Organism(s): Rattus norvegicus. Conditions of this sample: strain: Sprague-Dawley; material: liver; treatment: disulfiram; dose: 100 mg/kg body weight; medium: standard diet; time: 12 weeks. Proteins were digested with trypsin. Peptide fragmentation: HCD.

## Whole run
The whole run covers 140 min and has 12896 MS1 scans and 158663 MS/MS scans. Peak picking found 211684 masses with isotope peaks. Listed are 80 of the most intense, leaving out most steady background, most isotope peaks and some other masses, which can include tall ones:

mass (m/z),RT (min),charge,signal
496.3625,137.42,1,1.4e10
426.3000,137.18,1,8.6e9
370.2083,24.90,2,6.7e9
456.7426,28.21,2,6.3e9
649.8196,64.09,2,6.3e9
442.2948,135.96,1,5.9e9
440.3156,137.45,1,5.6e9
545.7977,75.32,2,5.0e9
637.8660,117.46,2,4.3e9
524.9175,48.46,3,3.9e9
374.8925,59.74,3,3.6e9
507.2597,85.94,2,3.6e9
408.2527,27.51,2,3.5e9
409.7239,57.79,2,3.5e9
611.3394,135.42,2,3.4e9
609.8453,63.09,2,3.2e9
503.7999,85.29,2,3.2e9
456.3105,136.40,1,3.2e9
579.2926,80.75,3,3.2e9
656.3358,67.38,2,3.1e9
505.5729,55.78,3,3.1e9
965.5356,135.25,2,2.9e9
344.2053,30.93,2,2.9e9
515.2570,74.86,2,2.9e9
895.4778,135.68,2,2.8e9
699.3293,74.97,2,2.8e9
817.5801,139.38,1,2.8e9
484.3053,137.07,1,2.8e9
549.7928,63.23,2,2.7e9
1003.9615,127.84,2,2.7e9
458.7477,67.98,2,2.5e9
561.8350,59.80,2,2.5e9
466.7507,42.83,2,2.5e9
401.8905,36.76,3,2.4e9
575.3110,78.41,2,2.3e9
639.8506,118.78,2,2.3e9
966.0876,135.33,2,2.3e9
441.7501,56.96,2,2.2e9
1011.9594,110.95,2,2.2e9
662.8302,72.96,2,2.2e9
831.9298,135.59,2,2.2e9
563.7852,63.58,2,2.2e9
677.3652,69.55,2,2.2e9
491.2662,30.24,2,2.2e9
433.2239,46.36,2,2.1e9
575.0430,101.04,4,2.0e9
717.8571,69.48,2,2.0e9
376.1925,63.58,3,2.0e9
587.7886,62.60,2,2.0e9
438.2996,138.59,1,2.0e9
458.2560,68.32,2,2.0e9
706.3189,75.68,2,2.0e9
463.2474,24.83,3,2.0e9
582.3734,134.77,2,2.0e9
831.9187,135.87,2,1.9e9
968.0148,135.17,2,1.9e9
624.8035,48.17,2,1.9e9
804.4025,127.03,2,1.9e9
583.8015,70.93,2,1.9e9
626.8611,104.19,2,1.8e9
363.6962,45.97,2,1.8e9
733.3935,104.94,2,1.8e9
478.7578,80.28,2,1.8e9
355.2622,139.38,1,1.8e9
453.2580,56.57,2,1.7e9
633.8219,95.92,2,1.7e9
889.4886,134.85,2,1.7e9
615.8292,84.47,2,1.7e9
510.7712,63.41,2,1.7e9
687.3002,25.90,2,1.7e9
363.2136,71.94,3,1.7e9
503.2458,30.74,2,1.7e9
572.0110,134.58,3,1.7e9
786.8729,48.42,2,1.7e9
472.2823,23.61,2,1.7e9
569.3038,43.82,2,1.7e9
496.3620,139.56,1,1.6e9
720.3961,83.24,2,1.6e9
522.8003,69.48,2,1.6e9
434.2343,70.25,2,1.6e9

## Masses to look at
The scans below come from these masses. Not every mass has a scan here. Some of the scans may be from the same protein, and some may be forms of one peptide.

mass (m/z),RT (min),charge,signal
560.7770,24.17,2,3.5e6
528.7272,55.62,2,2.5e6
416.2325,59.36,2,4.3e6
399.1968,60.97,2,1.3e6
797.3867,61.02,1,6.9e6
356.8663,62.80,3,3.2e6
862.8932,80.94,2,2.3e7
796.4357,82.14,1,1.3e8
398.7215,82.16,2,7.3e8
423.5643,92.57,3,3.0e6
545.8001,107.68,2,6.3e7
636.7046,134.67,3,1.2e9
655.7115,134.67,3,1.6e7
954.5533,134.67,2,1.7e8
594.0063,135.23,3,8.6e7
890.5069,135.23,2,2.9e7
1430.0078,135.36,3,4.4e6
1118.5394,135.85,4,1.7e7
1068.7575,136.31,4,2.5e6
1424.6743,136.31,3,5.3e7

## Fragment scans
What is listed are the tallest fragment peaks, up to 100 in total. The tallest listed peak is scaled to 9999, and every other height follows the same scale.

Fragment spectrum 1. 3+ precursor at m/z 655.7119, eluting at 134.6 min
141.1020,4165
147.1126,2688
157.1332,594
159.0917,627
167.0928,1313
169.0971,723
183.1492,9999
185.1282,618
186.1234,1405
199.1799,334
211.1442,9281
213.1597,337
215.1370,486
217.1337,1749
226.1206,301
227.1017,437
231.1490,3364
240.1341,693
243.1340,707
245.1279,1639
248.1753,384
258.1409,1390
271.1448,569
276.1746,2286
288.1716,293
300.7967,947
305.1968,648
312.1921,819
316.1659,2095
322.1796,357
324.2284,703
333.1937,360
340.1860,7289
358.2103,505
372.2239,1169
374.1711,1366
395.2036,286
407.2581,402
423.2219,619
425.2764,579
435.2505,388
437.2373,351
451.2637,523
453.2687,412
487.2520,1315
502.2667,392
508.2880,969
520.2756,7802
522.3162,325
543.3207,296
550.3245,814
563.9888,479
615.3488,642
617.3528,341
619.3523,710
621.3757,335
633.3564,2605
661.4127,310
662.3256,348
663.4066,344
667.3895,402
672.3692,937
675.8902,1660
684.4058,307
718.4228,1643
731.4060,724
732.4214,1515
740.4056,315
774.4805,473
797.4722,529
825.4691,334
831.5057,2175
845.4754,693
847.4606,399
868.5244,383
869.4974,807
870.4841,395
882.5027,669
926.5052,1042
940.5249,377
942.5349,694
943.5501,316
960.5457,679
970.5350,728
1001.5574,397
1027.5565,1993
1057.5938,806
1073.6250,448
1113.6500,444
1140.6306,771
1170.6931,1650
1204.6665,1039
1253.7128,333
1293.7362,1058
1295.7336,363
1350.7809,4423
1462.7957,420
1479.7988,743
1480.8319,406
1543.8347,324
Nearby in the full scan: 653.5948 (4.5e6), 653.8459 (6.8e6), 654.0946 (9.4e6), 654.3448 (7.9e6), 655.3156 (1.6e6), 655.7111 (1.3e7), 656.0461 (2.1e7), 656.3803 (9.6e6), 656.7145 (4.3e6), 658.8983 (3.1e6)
Likeliest peptide: KFPLEPLITH[+57.0215]VLPFEK - 70%; else none of these - 30%
Annotation: y4 520.28, PLE internal 340.19, y11 1350.78, y1 147.11, y5 633.36, b2 276.17, y8 1027.56, y11^2 675.89, PLITH[+57.0215]V internal 718.42, y6 732.42, y2-18 258.14, PFE internal 374.17, FPLE internal 487.25, y7 926.51, ITH[+57.0215]V internal 508.29, PLEPL internal 550.32, y9 1140.63, y12 1479.80, y12-18^2 731.41, PLITH[+57.0215] internal 619.35, PLI internal 324.23, b14^2 845.48, b5 615.35, y3 423.22, PLIT internal 425.28, y6-17^2 358.21, y14^3 563.99, y12-17 1462.80, LEPL internal 453.27, y11-17^2 667.39, y4-18 502.27, a2 248.18, PLEP internal 437.24, PLEPLI internal 663.41, b10^2 617.35, y10 1253.71, y12^2 740.41, TH[+57.0215]V internal 395.20

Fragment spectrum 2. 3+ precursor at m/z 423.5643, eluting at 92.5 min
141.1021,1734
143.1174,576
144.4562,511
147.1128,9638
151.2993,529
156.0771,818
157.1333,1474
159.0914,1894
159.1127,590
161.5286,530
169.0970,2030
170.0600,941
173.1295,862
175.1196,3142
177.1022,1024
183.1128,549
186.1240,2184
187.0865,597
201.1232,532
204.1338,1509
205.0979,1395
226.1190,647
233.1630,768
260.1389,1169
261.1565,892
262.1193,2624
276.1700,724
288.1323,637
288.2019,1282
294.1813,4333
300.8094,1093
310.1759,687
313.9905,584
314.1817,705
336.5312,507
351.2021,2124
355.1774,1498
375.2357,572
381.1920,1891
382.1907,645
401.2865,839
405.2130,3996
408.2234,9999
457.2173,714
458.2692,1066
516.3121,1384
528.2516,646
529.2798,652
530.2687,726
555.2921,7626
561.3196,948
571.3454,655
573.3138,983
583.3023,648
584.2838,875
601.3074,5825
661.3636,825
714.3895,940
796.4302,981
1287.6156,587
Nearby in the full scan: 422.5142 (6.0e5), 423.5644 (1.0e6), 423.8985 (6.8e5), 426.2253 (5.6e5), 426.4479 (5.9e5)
Likeliest peptide: TWK[+57.0215]GAIFGGFK - 60%; else [+57.0215]-TWKGAIFGGFK - 25%
Annotation for the first candidate: y4 408.22, y1 147.11, y5 555.29, b5 601.31, y2 294.18, FGG internal 262.12, y3 351.20, immonium W 159.09, FG internal 205.10, a2 260.14, FG-28 internal 177.10, a5 573.31, y8 796.43, b6 714.39, b5-17 584.28, b4 530.27, y2-18 276.17, K[+57.0215]GA internal 314.18, b5-18 583.30, b2 288.13

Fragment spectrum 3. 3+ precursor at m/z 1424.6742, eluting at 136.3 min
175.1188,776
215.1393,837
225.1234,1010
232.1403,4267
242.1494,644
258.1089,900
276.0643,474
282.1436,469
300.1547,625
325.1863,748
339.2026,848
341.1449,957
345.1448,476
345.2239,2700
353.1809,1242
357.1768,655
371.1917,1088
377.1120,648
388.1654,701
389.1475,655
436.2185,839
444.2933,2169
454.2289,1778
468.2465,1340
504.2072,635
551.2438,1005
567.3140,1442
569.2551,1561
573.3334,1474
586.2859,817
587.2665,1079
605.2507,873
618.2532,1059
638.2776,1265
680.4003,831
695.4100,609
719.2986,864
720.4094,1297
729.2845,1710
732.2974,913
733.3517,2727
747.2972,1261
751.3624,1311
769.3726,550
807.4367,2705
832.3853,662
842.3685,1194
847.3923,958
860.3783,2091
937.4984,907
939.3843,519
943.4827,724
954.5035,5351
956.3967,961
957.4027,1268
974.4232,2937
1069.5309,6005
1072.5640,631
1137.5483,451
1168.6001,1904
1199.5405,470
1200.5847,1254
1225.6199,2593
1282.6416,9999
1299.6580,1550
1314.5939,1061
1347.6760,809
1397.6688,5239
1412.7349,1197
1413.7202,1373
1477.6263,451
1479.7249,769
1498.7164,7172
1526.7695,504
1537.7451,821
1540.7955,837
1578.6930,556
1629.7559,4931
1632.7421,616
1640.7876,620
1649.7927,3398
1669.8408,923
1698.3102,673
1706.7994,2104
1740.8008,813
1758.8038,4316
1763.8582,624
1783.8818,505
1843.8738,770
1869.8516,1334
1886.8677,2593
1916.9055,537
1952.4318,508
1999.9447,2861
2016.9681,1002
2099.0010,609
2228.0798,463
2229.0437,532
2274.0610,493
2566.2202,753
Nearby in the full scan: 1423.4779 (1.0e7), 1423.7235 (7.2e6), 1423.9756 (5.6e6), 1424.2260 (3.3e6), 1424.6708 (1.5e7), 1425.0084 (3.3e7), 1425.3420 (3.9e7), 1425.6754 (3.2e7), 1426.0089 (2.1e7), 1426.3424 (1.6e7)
Likeliest peptide: ELGATDC[+57.0215]INPQDYTKPIQEVLQEMTDGGVDFSFEVIGR - 99%
Annotation: y12 1282.64, y14 1498.72, y9 1069.53, y8 954.50, y13 1397.67, y15 1629.76, y16 1758.80, y2 232.14, y29^2 1649.79, b9 974.42, y18 1999.94, PQDYTK internal 733.35, y7 807.44, y3 345.22, y11 1225.62, y17 1886.87, y4 444.29, b8 860.38, y10 1168.60, b5-18 454.23, b7-18 729.28, b6-18 569.26, y5 573.33, PIQEV internal 567.31, PIQE internal 468.25, y6 720.41, b9-17 957.40, b7 747.30, b4-18 353.18, b8-18 842.37, b4 371.19, b6 587.27, b2-18 225.12, PQD internal 341.14, QE internal 258.11, a7 719.30, PIQ internal 339.20, a2 215.14, PIQEVL internal 680.40, y16-18 1740.80, y24^2 1347.68, y1 175.12, y26^2 1479.72, INP internal 325.19, C[+57.0215]IN internal 388.17, y30-17^2 1698.31, a8 832.39, QEV internal 357.18, DC[+57.0215]I internal 389.15, TDC[+57.0215] internal 377.11, IQ internal 242.15, PQDY internal 504.21, b3 300.15, y29-18^2 1640.79, y19 2099.00, b17 1916.91, DC[+57.0215] internal 276.06, b11 1199.54, b3-18 282.14, b13 1477.63

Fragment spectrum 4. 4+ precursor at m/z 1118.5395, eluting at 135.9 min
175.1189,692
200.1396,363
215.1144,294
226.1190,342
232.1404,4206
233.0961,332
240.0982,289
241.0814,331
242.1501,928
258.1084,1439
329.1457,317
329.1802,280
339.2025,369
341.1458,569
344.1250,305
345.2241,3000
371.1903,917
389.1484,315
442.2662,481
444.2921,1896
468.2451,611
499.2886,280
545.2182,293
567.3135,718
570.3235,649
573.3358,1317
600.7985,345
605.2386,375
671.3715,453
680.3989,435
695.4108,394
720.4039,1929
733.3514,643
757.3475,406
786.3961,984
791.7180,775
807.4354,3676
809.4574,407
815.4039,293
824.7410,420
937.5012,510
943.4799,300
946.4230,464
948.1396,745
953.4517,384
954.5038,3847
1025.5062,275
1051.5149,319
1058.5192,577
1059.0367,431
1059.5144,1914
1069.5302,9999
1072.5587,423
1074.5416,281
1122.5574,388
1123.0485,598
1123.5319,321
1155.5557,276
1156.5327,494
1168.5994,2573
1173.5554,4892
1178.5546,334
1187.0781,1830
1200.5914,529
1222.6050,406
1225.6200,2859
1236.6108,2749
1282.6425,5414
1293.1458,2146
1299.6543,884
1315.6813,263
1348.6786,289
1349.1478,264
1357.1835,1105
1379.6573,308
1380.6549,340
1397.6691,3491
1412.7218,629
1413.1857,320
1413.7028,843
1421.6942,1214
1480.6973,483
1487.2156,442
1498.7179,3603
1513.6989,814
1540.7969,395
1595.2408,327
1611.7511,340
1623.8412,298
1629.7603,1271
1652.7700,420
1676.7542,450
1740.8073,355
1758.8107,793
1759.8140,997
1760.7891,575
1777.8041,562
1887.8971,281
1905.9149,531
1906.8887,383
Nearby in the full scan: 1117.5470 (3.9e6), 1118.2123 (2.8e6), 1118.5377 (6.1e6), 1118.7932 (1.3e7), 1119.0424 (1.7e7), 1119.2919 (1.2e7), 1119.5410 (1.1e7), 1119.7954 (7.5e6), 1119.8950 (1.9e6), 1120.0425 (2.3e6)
Compared with scan 3, this peptide measures about 199.13 Da heavier. The peaks in common include scan 3's y9, y10, y11, y12, y13, y14, y15 and y16. Shifted by that mass: that scan's b3 to 499.29 (b5 here), b4 to 570.32 (b6 here), b6 to 786.40 (b8 here), b7 to 946.42 (b9 here), b8 to 1059.51 (b10 here).
Likeliest peptide: AKELGATDC[+57.0215]INPQDYTKPIQEVLQEMTDGGVDFSFEVIGR - 98%
Annotation: y9 1069.53, y12 1282.64, b11 1173.56, y2 232.14, y8 954.50, y7 807.44, y14 1498.72, y13 1397.67, y3 345.22, y11 1225.62, b22^2 1236.61, y10 1168.60, b23^2 1293.15, y6 720.40, b10 1059.51, y4 444.29, b21^2 1187.08, QE internal 258.11, y5 573.34, y15 1629.76, b25^2 1421.69, b24^2 1357.18, b16-18 1759.81, b8 786.40, IQ internal 242.15, IQE internal 371.19, b14 1513.70, y16 1758.81, b21^3 791.72, b25^3 948.14, PIQEV internal 567.31, y1 175.12, b6 570.32, PQDYTK internal 733.35, PIQE internal 468.25, b19^2 1058.52, b16-17 1760.79, PQD internal 341.15, b16 1777.80, b17 1905.91, b11-17 1156.53, y14-18 1480.70, b4 442.27, b9 946.42, b7 671.37, b15 1676.75, b26^2 1487.22, PIQEVL internal 680.40, b22^3 824.74, b14^2 757.35, b20^2 1122.56, b17^2 953.45, PIQ internal 339.20, b2 200.14, y16-18 1740.81, PQ internal 226.12, b13-18 1380.65, y15-18 1611.75, y21^2 1178.55, MT internal 233.10, b28^2 1595.24, b25-17^2 1413.19, y9-18 1051.51, DGGV internal 329.15, DC[+57.0215]I internal 389.15, y13-18 1379.66, y2-17 215.11, QE-18 internal 240.10, b24-17^2 1348.68, b17-18 1887.90, b3 329.18, b5 499.29, b11-18 1155.56, b27^3 1025.51

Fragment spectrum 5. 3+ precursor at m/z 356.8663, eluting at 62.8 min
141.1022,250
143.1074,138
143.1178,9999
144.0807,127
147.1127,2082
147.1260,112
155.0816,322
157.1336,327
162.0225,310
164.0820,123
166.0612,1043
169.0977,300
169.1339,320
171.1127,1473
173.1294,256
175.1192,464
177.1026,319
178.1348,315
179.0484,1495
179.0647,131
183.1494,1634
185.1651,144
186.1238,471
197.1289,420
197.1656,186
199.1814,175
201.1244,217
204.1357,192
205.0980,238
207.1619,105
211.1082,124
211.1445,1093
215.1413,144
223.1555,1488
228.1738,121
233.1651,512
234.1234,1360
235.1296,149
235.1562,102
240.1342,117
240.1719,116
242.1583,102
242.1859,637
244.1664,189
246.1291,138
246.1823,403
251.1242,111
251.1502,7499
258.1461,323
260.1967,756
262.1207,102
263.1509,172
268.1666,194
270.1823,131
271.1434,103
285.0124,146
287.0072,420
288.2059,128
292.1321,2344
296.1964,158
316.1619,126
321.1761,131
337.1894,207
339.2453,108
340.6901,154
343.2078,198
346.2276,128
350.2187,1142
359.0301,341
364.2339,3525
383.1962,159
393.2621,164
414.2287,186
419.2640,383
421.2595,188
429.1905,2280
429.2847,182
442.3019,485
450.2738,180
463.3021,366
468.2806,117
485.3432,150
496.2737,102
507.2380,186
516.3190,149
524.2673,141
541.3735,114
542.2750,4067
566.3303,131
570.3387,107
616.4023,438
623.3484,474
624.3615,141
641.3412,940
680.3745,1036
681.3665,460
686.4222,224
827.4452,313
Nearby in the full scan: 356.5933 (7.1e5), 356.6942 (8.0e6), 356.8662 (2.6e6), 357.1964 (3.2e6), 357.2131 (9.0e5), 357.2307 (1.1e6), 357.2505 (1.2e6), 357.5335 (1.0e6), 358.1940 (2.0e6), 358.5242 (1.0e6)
Likeliest peptide: GAIFGGFK[+57.0215]SK - 35%; else GAIFGGFKSK[+57.0215] - 5%; else none of these - 60%
Annotation for the first candidate: y1 147.11, y6 680.37, y5 623.35, y3 419.26, y7 827.45, y7^2 414.23, y6^2 340.69, y4 566.33

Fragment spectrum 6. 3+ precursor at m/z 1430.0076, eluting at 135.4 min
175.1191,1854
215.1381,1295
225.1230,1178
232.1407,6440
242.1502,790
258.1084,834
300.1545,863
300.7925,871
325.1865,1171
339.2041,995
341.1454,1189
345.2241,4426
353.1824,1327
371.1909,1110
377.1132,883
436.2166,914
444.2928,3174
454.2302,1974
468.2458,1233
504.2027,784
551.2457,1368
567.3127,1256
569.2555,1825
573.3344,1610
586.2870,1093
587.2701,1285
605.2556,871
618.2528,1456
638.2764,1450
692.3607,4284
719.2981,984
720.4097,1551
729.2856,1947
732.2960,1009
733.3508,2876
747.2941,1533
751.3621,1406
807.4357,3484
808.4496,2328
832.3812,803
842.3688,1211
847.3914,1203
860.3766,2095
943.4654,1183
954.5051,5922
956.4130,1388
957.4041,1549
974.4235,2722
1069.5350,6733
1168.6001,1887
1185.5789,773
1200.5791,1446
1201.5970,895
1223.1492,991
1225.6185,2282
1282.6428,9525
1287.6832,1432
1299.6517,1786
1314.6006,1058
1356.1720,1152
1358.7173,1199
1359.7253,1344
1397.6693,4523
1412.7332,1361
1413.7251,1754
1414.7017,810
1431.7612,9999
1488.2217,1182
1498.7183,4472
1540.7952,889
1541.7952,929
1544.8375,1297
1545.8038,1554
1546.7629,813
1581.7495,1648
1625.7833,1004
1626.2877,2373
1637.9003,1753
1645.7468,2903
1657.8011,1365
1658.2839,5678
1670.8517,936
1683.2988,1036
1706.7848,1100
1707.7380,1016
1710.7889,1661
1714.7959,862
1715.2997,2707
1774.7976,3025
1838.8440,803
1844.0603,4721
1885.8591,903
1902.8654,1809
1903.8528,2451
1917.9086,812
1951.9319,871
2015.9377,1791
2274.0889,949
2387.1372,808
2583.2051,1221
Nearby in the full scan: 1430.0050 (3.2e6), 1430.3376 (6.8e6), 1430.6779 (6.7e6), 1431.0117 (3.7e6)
Against scan 3, the neutral mass is about 16.00 Da heavier. The peaks in common include that scan's y7, y8, y9, y10, y11, y12, y13 and y14. Moved by the same mass, divided by the ion's charge: scan 3's y15 to 1645.75, y16 to 1774.80, y17 to 1902.87, y18 to 2015.94, y29^2 to 1657.80.
Likeliest peptide: ELGATDC[+57.0215]INPQDYTKPIQEVLQEM[+15.9949]TDGGVDFSFEVIGR - 99%
Annotation: y12 1282.64, y9 1069.54, y2 232.14, y8 954.51, y13 1397.67, y14 1498.72, y3 345.22, y7 807.44, y4 444.29, y16 1774.80, y15 1645.75, PQDYTK internal 733.35, b9 974.42, y17 isotope 1903.85, y11 1225.62, b8 860.38, b5-18 454.23, b7-18 729.29, y10 1168.60, y1 175.12, b6-18 569.26, y17 1902.87, y18 2015.94, y16-64 1710.79, y15-64 1581.75, y5 573.33, y6 720.41, b9-17 957.40, b7 747.29, b9-18 956.41, y29^2 1657.80, b4-18 353.18, a2 215.14, b6 587.27, PIQEV internal 567.31, PIQE internal 468.25, b8-18 842.37, PQD internal 341.15, b2-18 225.12, INP internal 325.19, b4 371.19, b15 1706.78, PIQ internal 339.20, a7 719.30, TDC[+57.0215] internal 377.11, PQDYT internal 605.26, y18-64 1951.93, b3 300.15, QE internal 258.11, a8 832.38, y17-64 1838.84, IQ internal 242.15

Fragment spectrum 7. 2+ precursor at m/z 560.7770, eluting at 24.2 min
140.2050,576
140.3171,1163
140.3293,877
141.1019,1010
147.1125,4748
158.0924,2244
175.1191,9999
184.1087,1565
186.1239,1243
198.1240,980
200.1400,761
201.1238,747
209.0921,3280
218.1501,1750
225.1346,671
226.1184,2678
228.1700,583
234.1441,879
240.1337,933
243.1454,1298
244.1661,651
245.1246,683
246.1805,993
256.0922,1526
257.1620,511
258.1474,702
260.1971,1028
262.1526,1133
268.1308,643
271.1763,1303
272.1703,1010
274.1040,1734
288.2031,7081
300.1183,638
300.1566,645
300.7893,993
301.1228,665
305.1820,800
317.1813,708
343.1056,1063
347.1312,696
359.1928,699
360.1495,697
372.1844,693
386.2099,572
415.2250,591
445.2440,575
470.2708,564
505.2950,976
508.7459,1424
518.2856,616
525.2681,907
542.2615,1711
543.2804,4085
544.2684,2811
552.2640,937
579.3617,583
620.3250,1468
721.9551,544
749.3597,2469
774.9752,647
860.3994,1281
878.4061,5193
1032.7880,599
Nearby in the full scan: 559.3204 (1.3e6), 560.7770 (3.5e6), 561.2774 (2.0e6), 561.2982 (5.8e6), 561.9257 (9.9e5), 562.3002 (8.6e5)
Likeliest peptide: NKEEDLSSAK - 99%
Annotation: y8 878.41, y1 147.11, b2-17 226.12, y7 749.36, y2 218.15, y6 620.33, b2 243.15, y8-18 860.40, y5 505.30, precursor-17^2 552.26, y3 305.18, y2-18 200.14, y2-17 201.12, LSSA internal 359.19, b3 372.18, b2-18 225.13, b5-17^2 300.12

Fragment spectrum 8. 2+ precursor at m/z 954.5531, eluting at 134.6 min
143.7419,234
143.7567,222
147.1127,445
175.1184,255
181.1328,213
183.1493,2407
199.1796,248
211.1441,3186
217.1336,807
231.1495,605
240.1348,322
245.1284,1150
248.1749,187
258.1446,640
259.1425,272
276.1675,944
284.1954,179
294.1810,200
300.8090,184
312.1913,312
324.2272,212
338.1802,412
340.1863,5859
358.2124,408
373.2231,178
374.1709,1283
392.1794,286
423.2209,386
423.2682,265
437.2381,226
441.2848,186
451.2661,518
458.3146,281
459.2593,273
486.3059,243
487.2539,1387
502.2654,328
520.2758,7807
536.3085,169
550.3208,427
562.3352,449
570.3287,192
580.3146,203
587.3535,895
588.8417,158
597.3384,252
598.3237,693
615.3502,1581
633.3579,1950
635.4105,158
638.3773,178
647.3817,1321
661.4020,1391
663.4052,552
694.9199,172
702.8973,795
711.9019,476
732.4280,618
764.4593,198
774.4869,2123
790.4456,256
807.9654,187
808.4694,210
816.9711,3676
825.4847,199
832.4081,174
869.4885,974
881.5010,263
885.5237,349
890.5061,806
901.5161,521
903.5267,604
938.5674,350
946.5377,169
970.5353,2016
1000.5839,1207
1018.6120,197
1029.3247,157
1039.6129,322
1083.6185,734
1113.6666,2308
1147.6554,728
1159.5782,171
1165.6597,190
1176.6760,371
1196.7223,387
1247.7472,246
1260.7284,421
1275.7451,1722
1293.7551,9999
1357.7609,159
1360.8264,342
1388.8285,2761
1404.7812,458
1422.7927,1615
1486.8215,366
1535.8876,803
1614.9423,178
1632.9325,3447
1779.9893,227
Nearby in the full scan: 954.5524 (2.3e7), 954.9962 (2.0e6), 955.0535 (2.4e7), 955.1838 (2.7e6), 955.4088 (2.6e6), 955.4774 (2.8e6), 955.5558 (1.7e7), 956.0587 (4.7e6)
Likeliest peptide: KFPLEPLITHVLPFEK - 99%
Annotation: y11 1293.76, y4 520.28, PLE internal 340.19, b14^2 816.97, b14 1632.93, PL internal 211.14, b12 1388.83, PL-28 internal 183.15, y8 970.54, y5 633.36, b11 1275.75, y12 1422.79, b5 615.35, PLITHV internal 661.40, FPLE internal 487.25, y11^2 647.38, PFE internal 374.17, FP internal 245.13, y7 869.49, b2 276.17, a5 587.35, FP-28 internal 217.13, y15^2 890.51, y13 1535.89, y12-18^2 702.90, y9 1083.62, b5-17 598.32, y2-18 258.14, y6 732.43, PLEPLI internal 663.41, ITHV internal 451.27, y12^2 711.90, y12-18 1404.78, PLITH internal 562.34, y1 147.11, PLEPL internal 550.32, THV internal 338.18, FPL internal 358.21, y3 423.22, b10 1176.68, b8 938.57, a12 1360.83, y4-18 502.27, b9 1039.61, a4 458.31, b2-17 259.14, b15^2 881.50, b5-18 597.34, a11 1247.75, b4 486.31, y15 1779.99, PLEP internal 437.24, PLI internal 324.23, b14-18^2 isotope 808.47, b7 825.48, a2 248.17, b14-18^2 807.97, b3 373.22, b11^2 638.38, b14-18 1614.94, b12^2 694.92, b10^2 588.84

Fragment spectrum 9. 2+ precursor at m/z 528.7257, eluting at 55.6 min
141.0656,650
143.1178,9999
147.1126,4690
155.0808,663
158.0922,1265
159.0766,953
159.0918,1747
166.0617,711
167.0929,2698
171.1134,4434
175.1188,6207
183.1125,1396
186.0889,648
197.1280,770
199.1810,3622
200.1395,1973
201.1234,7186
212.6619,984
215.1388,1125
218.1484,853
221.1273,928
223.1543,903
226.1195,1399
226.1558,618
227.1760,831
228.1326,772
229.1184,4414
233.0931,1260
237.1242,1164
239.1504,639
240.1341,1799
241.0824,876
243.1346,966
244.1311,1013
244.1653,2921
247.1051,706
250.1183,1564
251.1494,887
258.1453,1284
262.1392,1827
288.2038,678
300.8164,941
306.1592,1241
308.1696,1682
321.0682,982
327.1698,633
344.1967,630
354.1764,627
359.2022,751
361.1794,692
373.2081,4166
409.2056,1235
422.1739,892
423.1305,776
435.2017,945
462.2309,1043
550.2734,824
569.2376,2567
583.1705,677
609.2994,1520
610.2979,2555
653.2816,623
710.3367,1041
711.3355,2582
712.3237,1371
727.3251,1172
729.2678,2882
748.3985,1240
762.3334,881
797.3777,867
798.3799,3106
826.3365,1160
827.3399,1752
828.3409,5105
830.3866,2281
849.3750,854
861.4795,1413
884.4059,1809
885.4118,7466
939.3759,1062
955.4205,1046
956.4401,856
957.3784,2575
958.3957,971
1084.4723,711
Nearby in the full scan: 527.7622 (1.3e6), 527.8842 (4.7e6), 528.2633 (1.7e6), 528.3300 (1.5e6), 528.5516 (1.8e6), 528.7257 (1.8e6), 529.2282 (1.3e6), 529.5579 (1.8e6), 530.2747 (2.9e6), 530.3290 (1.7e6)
Likeliest peptide: VEVC[+57.0215]C[+57.0215]FDK - 90%
Annotation: a2 201.12, y6 828.34, y1 147.11, b2 229.12, y5 729.27, y7 957.38, y4 569.24, y2 262.14, y3 409.21, y7-18 939.38, y2-18 244.13, C[+57.0215]FD internal 423.13
Looks chimeric with: GLSSTFTGER, 2+, precursor 527.76. Ions: b2 171.11, y1 175.12, b3 258.15, y3 361.18, y4 462.23, y5 609.30, y7 797.38, y8 884.41

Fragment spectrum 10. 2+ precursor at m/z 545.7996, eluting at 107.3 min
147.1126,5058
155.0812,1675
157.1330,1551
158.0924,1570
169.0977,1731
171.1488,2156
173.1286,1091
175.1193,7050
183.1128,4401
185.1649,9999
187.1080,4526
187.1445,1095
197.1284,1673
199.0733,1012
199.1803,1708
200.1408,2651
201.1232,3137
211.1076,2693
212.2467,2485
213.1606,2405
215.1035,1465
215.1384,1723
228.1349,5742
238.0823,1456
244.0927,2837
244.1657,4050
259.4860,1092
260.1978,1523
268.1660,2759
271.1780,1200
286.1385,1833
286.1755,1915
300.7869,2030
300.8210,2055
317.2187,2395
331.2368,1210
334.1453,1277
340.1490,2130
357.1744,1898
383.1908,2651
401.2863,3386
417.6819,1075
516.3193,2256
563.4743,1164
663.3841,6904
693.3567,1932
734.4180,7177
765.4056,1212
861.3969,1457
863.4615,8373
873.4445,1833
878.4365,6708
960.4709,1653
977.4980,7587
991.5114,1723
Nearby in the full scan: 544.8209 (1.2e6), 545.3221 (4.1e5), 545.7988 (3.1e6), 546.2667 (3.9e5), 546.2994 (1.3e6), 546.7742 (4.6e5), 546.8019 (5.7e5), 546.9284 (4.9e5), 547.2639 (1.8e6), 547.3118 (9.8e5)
Likeliest peptide: INEAFDLLR - 99%
Annotation: y7 863.46, y8 977.50, y6 734.42, y1 175.12, y5 663.38, b2 228.13, y3 401.29, b2-17 211.11, a2 200.14, y4 516.32, b3-17 340.15, b3 357.17, y8-17 960.47, y1-17 158.09, y2-17 271.18

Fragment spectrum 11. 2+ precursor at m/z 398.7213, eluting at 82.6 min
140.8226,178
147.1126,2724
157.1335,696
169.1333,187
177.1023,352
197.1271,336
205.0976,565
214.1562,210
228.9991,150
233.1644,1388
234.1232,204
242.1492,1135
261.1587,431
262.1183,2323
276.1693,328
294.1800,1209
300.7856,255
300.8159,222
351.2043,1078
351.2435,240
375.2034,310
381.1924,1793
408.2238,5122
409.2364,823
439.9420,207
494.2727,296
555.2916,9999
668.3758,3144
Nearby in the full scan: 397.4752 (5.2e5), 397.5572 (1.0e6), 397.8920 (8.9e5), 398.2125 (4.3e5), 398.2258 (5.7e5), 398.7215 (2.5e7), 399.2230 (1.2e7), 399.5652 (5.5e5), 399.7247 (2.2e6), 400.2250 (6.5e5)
Likeliest peptide: GAIFGGFK - 99%
Annotation: y5 555.29, y4 408.22, y6 668.38, y1 147.11, FGG internal 262.12, IF-28 internal 233.16, y2 294.18, b3 242.15, y3 351.20, FG internal 205.10, IF internal 261.16, FG-28 internal 177.10, y2-18 276.17, IFGG internal 375.20, a3 214.16

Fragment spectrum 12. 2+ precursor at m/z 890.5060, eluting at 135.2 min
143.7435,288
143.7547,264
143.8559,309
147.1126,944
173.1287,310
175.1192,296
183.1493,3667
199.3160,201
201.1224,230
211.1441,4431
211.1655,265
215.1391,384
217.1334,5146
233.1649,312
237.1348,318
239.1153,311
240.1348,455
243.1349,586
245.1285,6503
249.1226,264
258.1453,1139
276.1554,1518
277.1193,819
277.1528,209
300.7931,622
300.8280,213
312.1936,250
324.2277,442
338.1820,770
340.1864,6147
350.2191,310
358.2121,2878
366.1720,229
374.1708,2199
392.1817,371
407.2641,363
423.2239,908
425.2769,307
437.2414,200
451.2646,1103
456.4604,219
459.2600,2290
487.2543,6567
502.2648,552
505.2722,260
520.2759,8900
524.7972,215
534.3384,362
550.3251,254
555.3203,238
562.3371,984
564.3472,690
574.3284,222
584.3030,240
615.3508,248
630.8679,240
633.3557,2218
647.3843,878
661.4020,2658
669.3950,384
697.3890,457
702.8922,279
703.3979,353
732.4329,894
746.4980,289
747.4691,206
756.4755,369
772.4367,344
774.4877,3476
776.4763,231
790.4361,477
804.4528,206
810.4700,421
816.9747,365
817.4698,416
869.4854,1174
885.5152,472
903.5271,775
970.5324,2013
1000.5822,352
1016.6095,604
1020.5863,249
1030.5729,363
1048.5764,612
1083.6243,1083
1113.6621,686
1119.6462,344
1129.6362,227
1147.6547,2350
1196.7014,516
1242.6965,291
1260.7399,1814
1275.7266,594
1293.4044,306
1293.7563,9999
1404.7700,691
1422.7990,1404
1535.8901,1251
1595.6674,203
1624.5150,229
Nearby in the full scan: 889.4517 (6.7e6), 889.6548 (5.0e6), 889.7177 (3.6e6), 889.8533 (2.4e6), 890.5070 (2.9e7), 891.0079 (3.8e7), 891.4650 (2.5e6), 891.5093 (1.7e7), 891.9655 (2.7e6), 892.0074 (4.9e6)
Against scan 8, this peptide measures about 128.09 Da lighter. Recurring here: scan 8's y6, y7, y8, y9, y11, y11^2, y12 and y13. Shifted by that mass: that scan's b3 to 245.13 (b2 here), b4 to 358.21 (b3 here), b5 to 487.25 (b4 here), b7 to 697.39 (b6 here), b8 to 810.47 (b7 here).
Likeliest peptide: FPLEPLITHVLPFEK - 99%
Annotation: y11 1293.76, y4 520.28, b4 487.25, b2 245.13, PLE internal 340.19, a2 217.13, PL internal 211.14, PL-28 internal 183.15, b3 358.21, PLITHV internal 661.40, b10 1147.65, a4 459.26, y5 633.36, PFE internal 374.17, y8 970.53, b11 1260.74, y2 276.16, y12 1422.80, y13 1535.89, y7 869.49, y2-18 258.15, ITHV internal 451.26, y9 1083.62, PLITH internal 562.34, y1 147.11, y3 423.22, y6 732.43, y11^2 647.38, FE internal 277.12, THV internal 338.18, y12-18 1404.77, b9 1048.58, y11-18 1275.73, LE internal 243.13, y4-18 502.26, y10 1196.70, b6 697.39, PLI internal 324.23, b7 810.47, y14^2 isotope 817.47, IT internal 215.14, a6 669.40, y14^2 816.97, b9-18 1030.57, y12-17^2 703.40, HV internal 237.13, TH internal 239.12, HVL internal 350.22, PLIT internal 425.28, y12-18^2 702.89, FE-28 internal 249.12, PLEPL internal 550.33, a9 1020.59, y5-18 615.35, b5 584.30, b11^2 630.87, b10-18 1129.64, b10^2 574.33, b9^2 524.80, PLEP internal 437.24

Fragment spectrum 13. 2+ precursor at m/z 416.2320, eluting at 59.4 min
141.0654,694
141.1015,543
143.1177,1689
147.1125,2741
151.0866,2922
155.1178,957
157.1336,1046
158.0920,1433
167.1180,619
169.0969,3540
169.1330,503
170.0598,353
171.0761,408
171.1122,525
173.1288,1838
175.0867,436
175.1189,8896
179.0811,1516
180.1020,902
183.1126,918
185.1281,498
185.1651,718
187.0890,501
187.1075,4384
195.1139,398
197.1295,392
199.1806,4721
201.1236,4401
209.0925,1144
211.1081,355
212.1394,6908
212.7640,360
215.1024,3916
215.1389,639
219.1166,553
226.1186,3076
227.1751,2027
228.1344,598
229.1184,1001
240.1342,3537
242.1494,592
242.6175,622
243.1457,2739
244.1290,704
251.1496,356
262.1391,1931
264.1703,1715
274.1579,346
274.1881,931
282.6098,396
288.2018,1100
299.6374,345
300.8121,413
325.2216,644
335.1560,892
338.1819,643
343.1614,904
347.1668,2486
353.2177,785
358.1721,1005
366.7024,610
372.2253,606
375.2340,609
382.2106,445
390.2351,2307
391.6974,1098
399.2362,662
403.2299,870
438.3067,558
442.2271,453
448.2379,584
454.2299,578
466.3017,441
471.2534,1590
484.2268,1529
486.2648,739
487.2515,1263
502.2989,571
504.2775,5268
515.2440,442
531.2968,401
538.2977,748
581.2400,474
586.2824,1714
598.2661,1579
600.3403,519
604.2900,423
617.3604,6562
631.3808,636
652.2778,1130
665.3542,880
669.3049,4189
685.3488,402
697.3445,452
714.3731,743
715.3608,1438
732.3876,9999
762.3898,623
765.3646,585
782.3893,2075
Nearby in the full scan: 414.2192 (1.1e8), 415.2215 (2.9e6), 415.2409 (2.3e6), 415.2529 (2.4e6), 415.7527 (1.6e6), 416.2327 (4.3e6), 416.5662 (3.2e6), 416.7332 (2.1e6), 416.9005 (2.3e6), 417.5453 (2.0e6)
Likeliest peptide: VDINKDK - 99%
Annotation: y6 732.39, y5 617.36, y4 504.28, a2 187.11, b2 215.10, y1 147.11, y3 390.24, y2 262.14, DINK internal 471.25, y6-17 715.36, y4-17 487.25, NKD internal 358.17, DIN internal 343.16, y6-18 714.37, y4-18 486.26, y2-18 244.13, y3-18 372.23, y5-17 600.34, b4 442.23, b6 685.35

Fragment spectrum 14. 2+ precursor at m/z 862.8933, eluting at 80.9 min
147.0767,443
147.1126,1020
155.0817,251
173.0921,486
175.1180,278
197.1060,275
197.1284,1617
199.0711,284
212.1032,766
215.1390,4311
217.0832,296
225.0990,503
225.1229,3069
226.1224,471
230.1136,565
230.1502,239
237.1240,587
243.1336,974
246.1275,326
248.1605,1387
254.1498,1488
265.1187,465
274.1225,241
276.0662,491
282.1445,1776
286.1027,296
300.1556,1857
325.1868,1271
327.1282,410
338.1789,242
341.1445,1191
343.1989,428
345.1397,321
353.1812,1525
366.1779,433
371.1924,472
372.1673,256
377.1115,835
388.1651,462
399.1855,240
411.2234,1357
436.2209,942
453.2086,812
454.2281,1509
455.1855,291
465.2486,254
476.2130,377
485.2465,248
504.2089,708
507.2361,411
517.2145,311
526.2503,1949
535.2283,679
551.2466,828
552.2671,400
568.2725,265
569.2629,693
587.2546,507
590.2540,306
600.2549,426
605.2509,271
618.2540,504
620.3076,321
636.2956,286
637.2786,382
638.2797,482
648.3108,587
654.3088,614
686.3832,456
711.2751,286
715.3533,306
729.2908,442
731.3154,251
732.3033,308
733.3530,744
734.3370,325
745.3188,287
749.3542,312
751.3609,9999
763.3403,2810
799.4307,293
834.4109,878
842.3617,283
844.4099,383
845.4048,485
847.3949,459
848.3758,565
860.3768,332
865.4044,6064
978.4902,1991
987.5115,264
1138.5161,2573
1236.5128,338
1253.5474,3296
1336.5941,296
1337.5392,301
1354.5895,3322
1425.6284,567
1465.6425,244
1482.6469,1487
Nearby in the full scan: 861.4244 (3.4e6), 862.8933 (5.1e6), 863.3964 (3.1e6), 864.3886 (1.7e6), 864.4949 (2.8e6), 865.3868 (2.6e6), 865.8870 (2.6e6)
Against scan 3, this peptide measures about 2547.23 Da lighter. Shared peaks include scan 3's b3, b4 and b8.
Likeliest peptide: ELGATDC[+57.0215]INPQDYTK - 99%
Annotation: y6 751.36, y7 865.40, a2 215.14, y11 1354.59, y10 1253.55, b2-18 225.12, y9 1138.52, y8 978.49, y4 526.25, b3 300.16, b3-18 282.14, b4-18 353.18, b5-18 454.23, y13 1482.65, y2 248.16, y3 411.22, INP internal 325.19, PQD internal 341.14, y1 147.11, b2 243.13, TDC[+57.0215] internal 377.11, NP internal 212.10, y6-18 733.35, PQDY internal 504.21, y5 654.31, YT-28 internal 237.12, y12 1425.63, y7-17 848.38, GAT internal 230.11, DC[+57.0215] internal 276.07, AT internal 173.09, b4 371.19, YT internal 265.12, C[+57.0215]IN internal 388.17, y7-18 847.39, b7-18 729.29, a4 343.20, y5-17 637.28, y10-17 1236.51, b8 860.38, C[+57.0215]I-28 internal 246.13, y6-17 734.34, GATD internal 345.14, y11-18 1336.59, TD internal 217.08, NPQD internal 455.19, y5-18 636.30, TD-18 internal 199.07, AT-18 internal 155.08, C[+57.0215]I internal 274.12, y2-18 230.15

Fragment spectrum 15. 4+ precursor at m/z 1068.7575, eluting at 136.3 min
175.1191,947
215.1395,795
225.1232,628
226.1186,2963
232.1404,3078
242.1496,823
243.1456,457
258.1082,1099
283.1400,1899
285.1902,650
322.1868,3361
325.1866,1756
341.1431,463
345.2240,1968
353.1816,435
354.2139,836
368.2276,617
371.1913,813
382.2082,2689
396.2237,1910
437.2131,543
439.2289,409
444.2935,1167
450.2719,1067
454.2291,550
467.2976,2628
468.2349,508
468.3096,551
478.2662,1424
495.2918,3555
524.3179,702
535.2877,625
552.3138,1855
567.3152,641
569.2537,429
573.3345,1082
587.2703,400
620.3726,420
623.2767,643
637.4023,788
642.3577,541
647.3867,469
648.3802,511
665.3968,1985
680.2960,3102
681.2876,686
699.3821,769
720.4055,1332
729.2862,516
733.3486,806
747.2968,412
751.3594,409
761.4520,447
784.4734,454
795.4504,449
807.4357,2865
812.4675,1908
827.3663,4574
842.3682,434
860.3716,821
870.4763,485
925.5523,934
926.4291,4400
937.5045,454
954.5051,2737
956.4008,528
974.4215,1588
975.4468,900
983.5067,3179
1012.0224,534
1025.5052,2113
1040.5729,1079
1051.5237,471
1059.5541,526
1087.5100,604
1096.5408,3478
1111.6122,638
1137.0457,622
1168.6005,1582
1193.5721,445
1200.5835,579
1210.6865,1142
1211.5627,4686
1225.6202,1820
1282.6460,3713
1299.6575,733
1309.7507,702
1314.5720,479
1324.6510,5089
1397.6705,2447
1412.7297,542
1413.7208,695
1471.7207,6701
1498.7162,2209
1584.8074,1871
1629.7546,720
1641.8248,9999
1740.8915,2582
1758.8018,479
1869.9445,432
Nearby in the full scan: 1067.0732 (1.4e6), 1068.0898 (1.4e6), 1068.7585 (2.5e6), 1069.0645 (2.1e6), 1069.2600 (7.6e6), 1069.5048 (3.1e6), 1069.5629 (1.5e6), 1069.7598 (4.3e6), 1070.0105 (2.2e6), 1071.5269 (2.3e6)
Same neutral mass as scan 3, at another charge and at about the same time. The peaks in common include that scan's y8, y10, y11, y12, y13, y14, y15 and y16.
Likeliest peptide: ELGATDC[+57.0215]INPQDYTKPIQEVLQEMTDGGVDFSFEVIGR - 99%
Annotation: y12 1282.65, y2 232.14, y7 807.44, y8 954.51, KPIQ internal 467.30, y13 1397.67, y14 1498.72, y3 345.22, y11 1225.62, INP internal 325.19, b9 974.42, y10 1168.60, y6 720.41, y4 444.29, y5 573.33, y1 175.12, LGA internal 242.15, b8 860.37, b4 371.19, PQDYTK internal 733.35, a2 215.14, y15 1629.75, PIQEV internal 567.32, b2-18 225.12, b20^2 1137.05, b19^2 1087.51, b5-18 454.23, b7-18 729.29, b12 1314.57, y16 1758.80, y9-18 1051.52, PQD internal 341.14, b21^2 1193.57, b4-18 353.18, b8-18 842.37, b6-18 569.25, b7 747.30, b6 587.27

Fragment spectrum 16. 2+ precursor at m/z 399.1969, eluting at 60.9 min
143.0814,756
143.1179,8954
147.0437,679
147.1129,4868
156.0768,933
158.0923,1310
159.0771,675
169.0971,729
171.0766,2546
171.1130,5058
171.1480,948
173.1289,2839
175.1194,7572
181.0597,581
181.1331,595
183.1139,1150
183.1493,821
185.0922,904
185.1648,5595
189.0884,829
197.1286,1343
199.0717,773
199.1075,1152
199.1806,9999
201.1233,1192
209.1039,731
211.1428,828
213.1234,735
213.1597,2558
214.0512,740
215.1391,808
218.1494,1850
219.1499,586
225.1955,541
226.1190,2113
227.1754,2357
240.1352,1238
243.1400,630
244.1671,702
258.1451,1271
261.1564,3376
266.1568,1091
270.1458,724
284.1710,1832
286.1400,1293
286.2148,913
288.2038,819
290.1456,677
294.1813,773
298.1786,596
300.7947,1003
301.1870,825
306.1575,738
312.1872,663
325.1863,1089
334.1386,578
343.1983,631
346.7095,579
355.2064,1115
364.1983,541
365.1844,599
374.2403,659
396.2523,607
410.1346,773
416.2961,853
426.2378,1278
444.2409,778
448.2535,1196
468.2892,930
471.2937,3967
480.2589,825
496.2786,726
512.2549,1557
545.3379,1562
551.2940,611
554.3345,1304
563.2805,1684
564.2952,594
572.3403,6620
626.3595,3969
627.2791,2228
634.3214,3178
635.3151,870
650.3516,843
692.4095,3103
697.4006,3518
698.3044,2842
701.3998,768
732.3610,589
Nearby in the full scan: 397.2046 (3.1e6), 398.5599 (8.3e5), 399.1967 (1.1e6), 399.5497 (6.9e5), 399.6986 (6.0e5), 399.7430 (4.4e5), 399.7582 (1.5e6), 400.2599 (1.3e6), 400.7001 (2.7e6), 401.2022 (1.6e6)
Likeliest peptide: VADFM[+15.9949]AK - 99%
Annotation: a2 143.12, b2 171.11, y1 147.11, y6-64 634.32, y5 627.28, y2 218.15, y5-64 563.28, y4 512.25, b3 286.14, a3 258.15, y4-64 448.25, y2-17 201.12, y3-64 301.19, DFM[+15.9949] internal 410.13, y3 365.18, ADF internal 334.14

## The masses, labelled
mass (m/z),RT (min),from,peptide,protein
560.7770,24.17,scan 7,NKEEDLSSAK,Erlec1
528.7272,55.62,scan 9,VEVC[+57.0215]C[+57.0215]FDK,Atp13a1
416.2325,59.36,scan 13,VDINKDK,Adh1
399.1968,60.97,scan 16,VADFM[+15.9949]AK,Adh1
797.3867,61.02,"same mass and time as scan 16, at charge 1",VADFM[+15.9949]AK,Adh1
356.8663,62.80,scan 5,GAIFGGFK[+57.0215]SK (only a guess),"Adh1, if the peptide is right"
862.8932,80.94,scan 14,ELGATDC[+57.0215]INPQDYTK,Adh1
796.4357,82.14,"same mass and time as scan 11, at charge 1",GAIFGGFK,Adh1
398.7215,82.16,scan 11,GAIFGGFK,Adh1
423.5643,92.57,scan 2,TWK[+57.0215]GAIFGGFK (site uncertain),Adh1
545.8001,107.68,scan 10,INEAFDLLR,Adh1
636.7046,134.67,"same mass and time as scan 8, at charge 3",KFPLEPLITHVLPFEK,Adh1
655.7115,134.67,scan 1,KFPLEPLITH[+57.0215]VLPFEK (uncertain),"Adh1, if the peptide is right"
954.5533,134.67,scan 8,KFPLEPLITHVLPFEK,Adh1
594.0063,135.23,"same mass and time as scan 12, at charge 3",FPLEPLITHVLPFEK,Adh1
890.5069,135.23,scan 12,FPLEPLITHVLPFEK,Adh1
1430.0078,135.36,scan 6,ELGATDC[+57.0215]INPQDYTKPIQEVLQEM[+15.9949]TDGGVDFSFEVIGR,Adh1
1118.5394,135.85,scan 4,AKELGATDC[+57.0215]INPQDYTKPIQEVLQEMTDGGVDFSFEVIGR,Adh1
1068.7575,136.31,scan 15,ELGATDC[+57.0215]INPQDYTKPIQEVLQEMTDGGVDFSFEVIGR,Adh1
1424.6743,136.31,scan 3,ELGATDC[+57.0215]INPQDYTKPIQEVLQEMTDGGVDFSFEVIGR,Adh1

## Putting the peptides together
- Scans 2, 3, 4, 6, 8, 10, 11, 12, 13, 14, 15 and 16: 10 peptides of Alcohol dehydrogenase 1 (Adh1, P06757). These scans cover residues 224-230, 234-273, 315-325 and 334-365 of its 376 residues. Scans 1 and 5 may belong here too.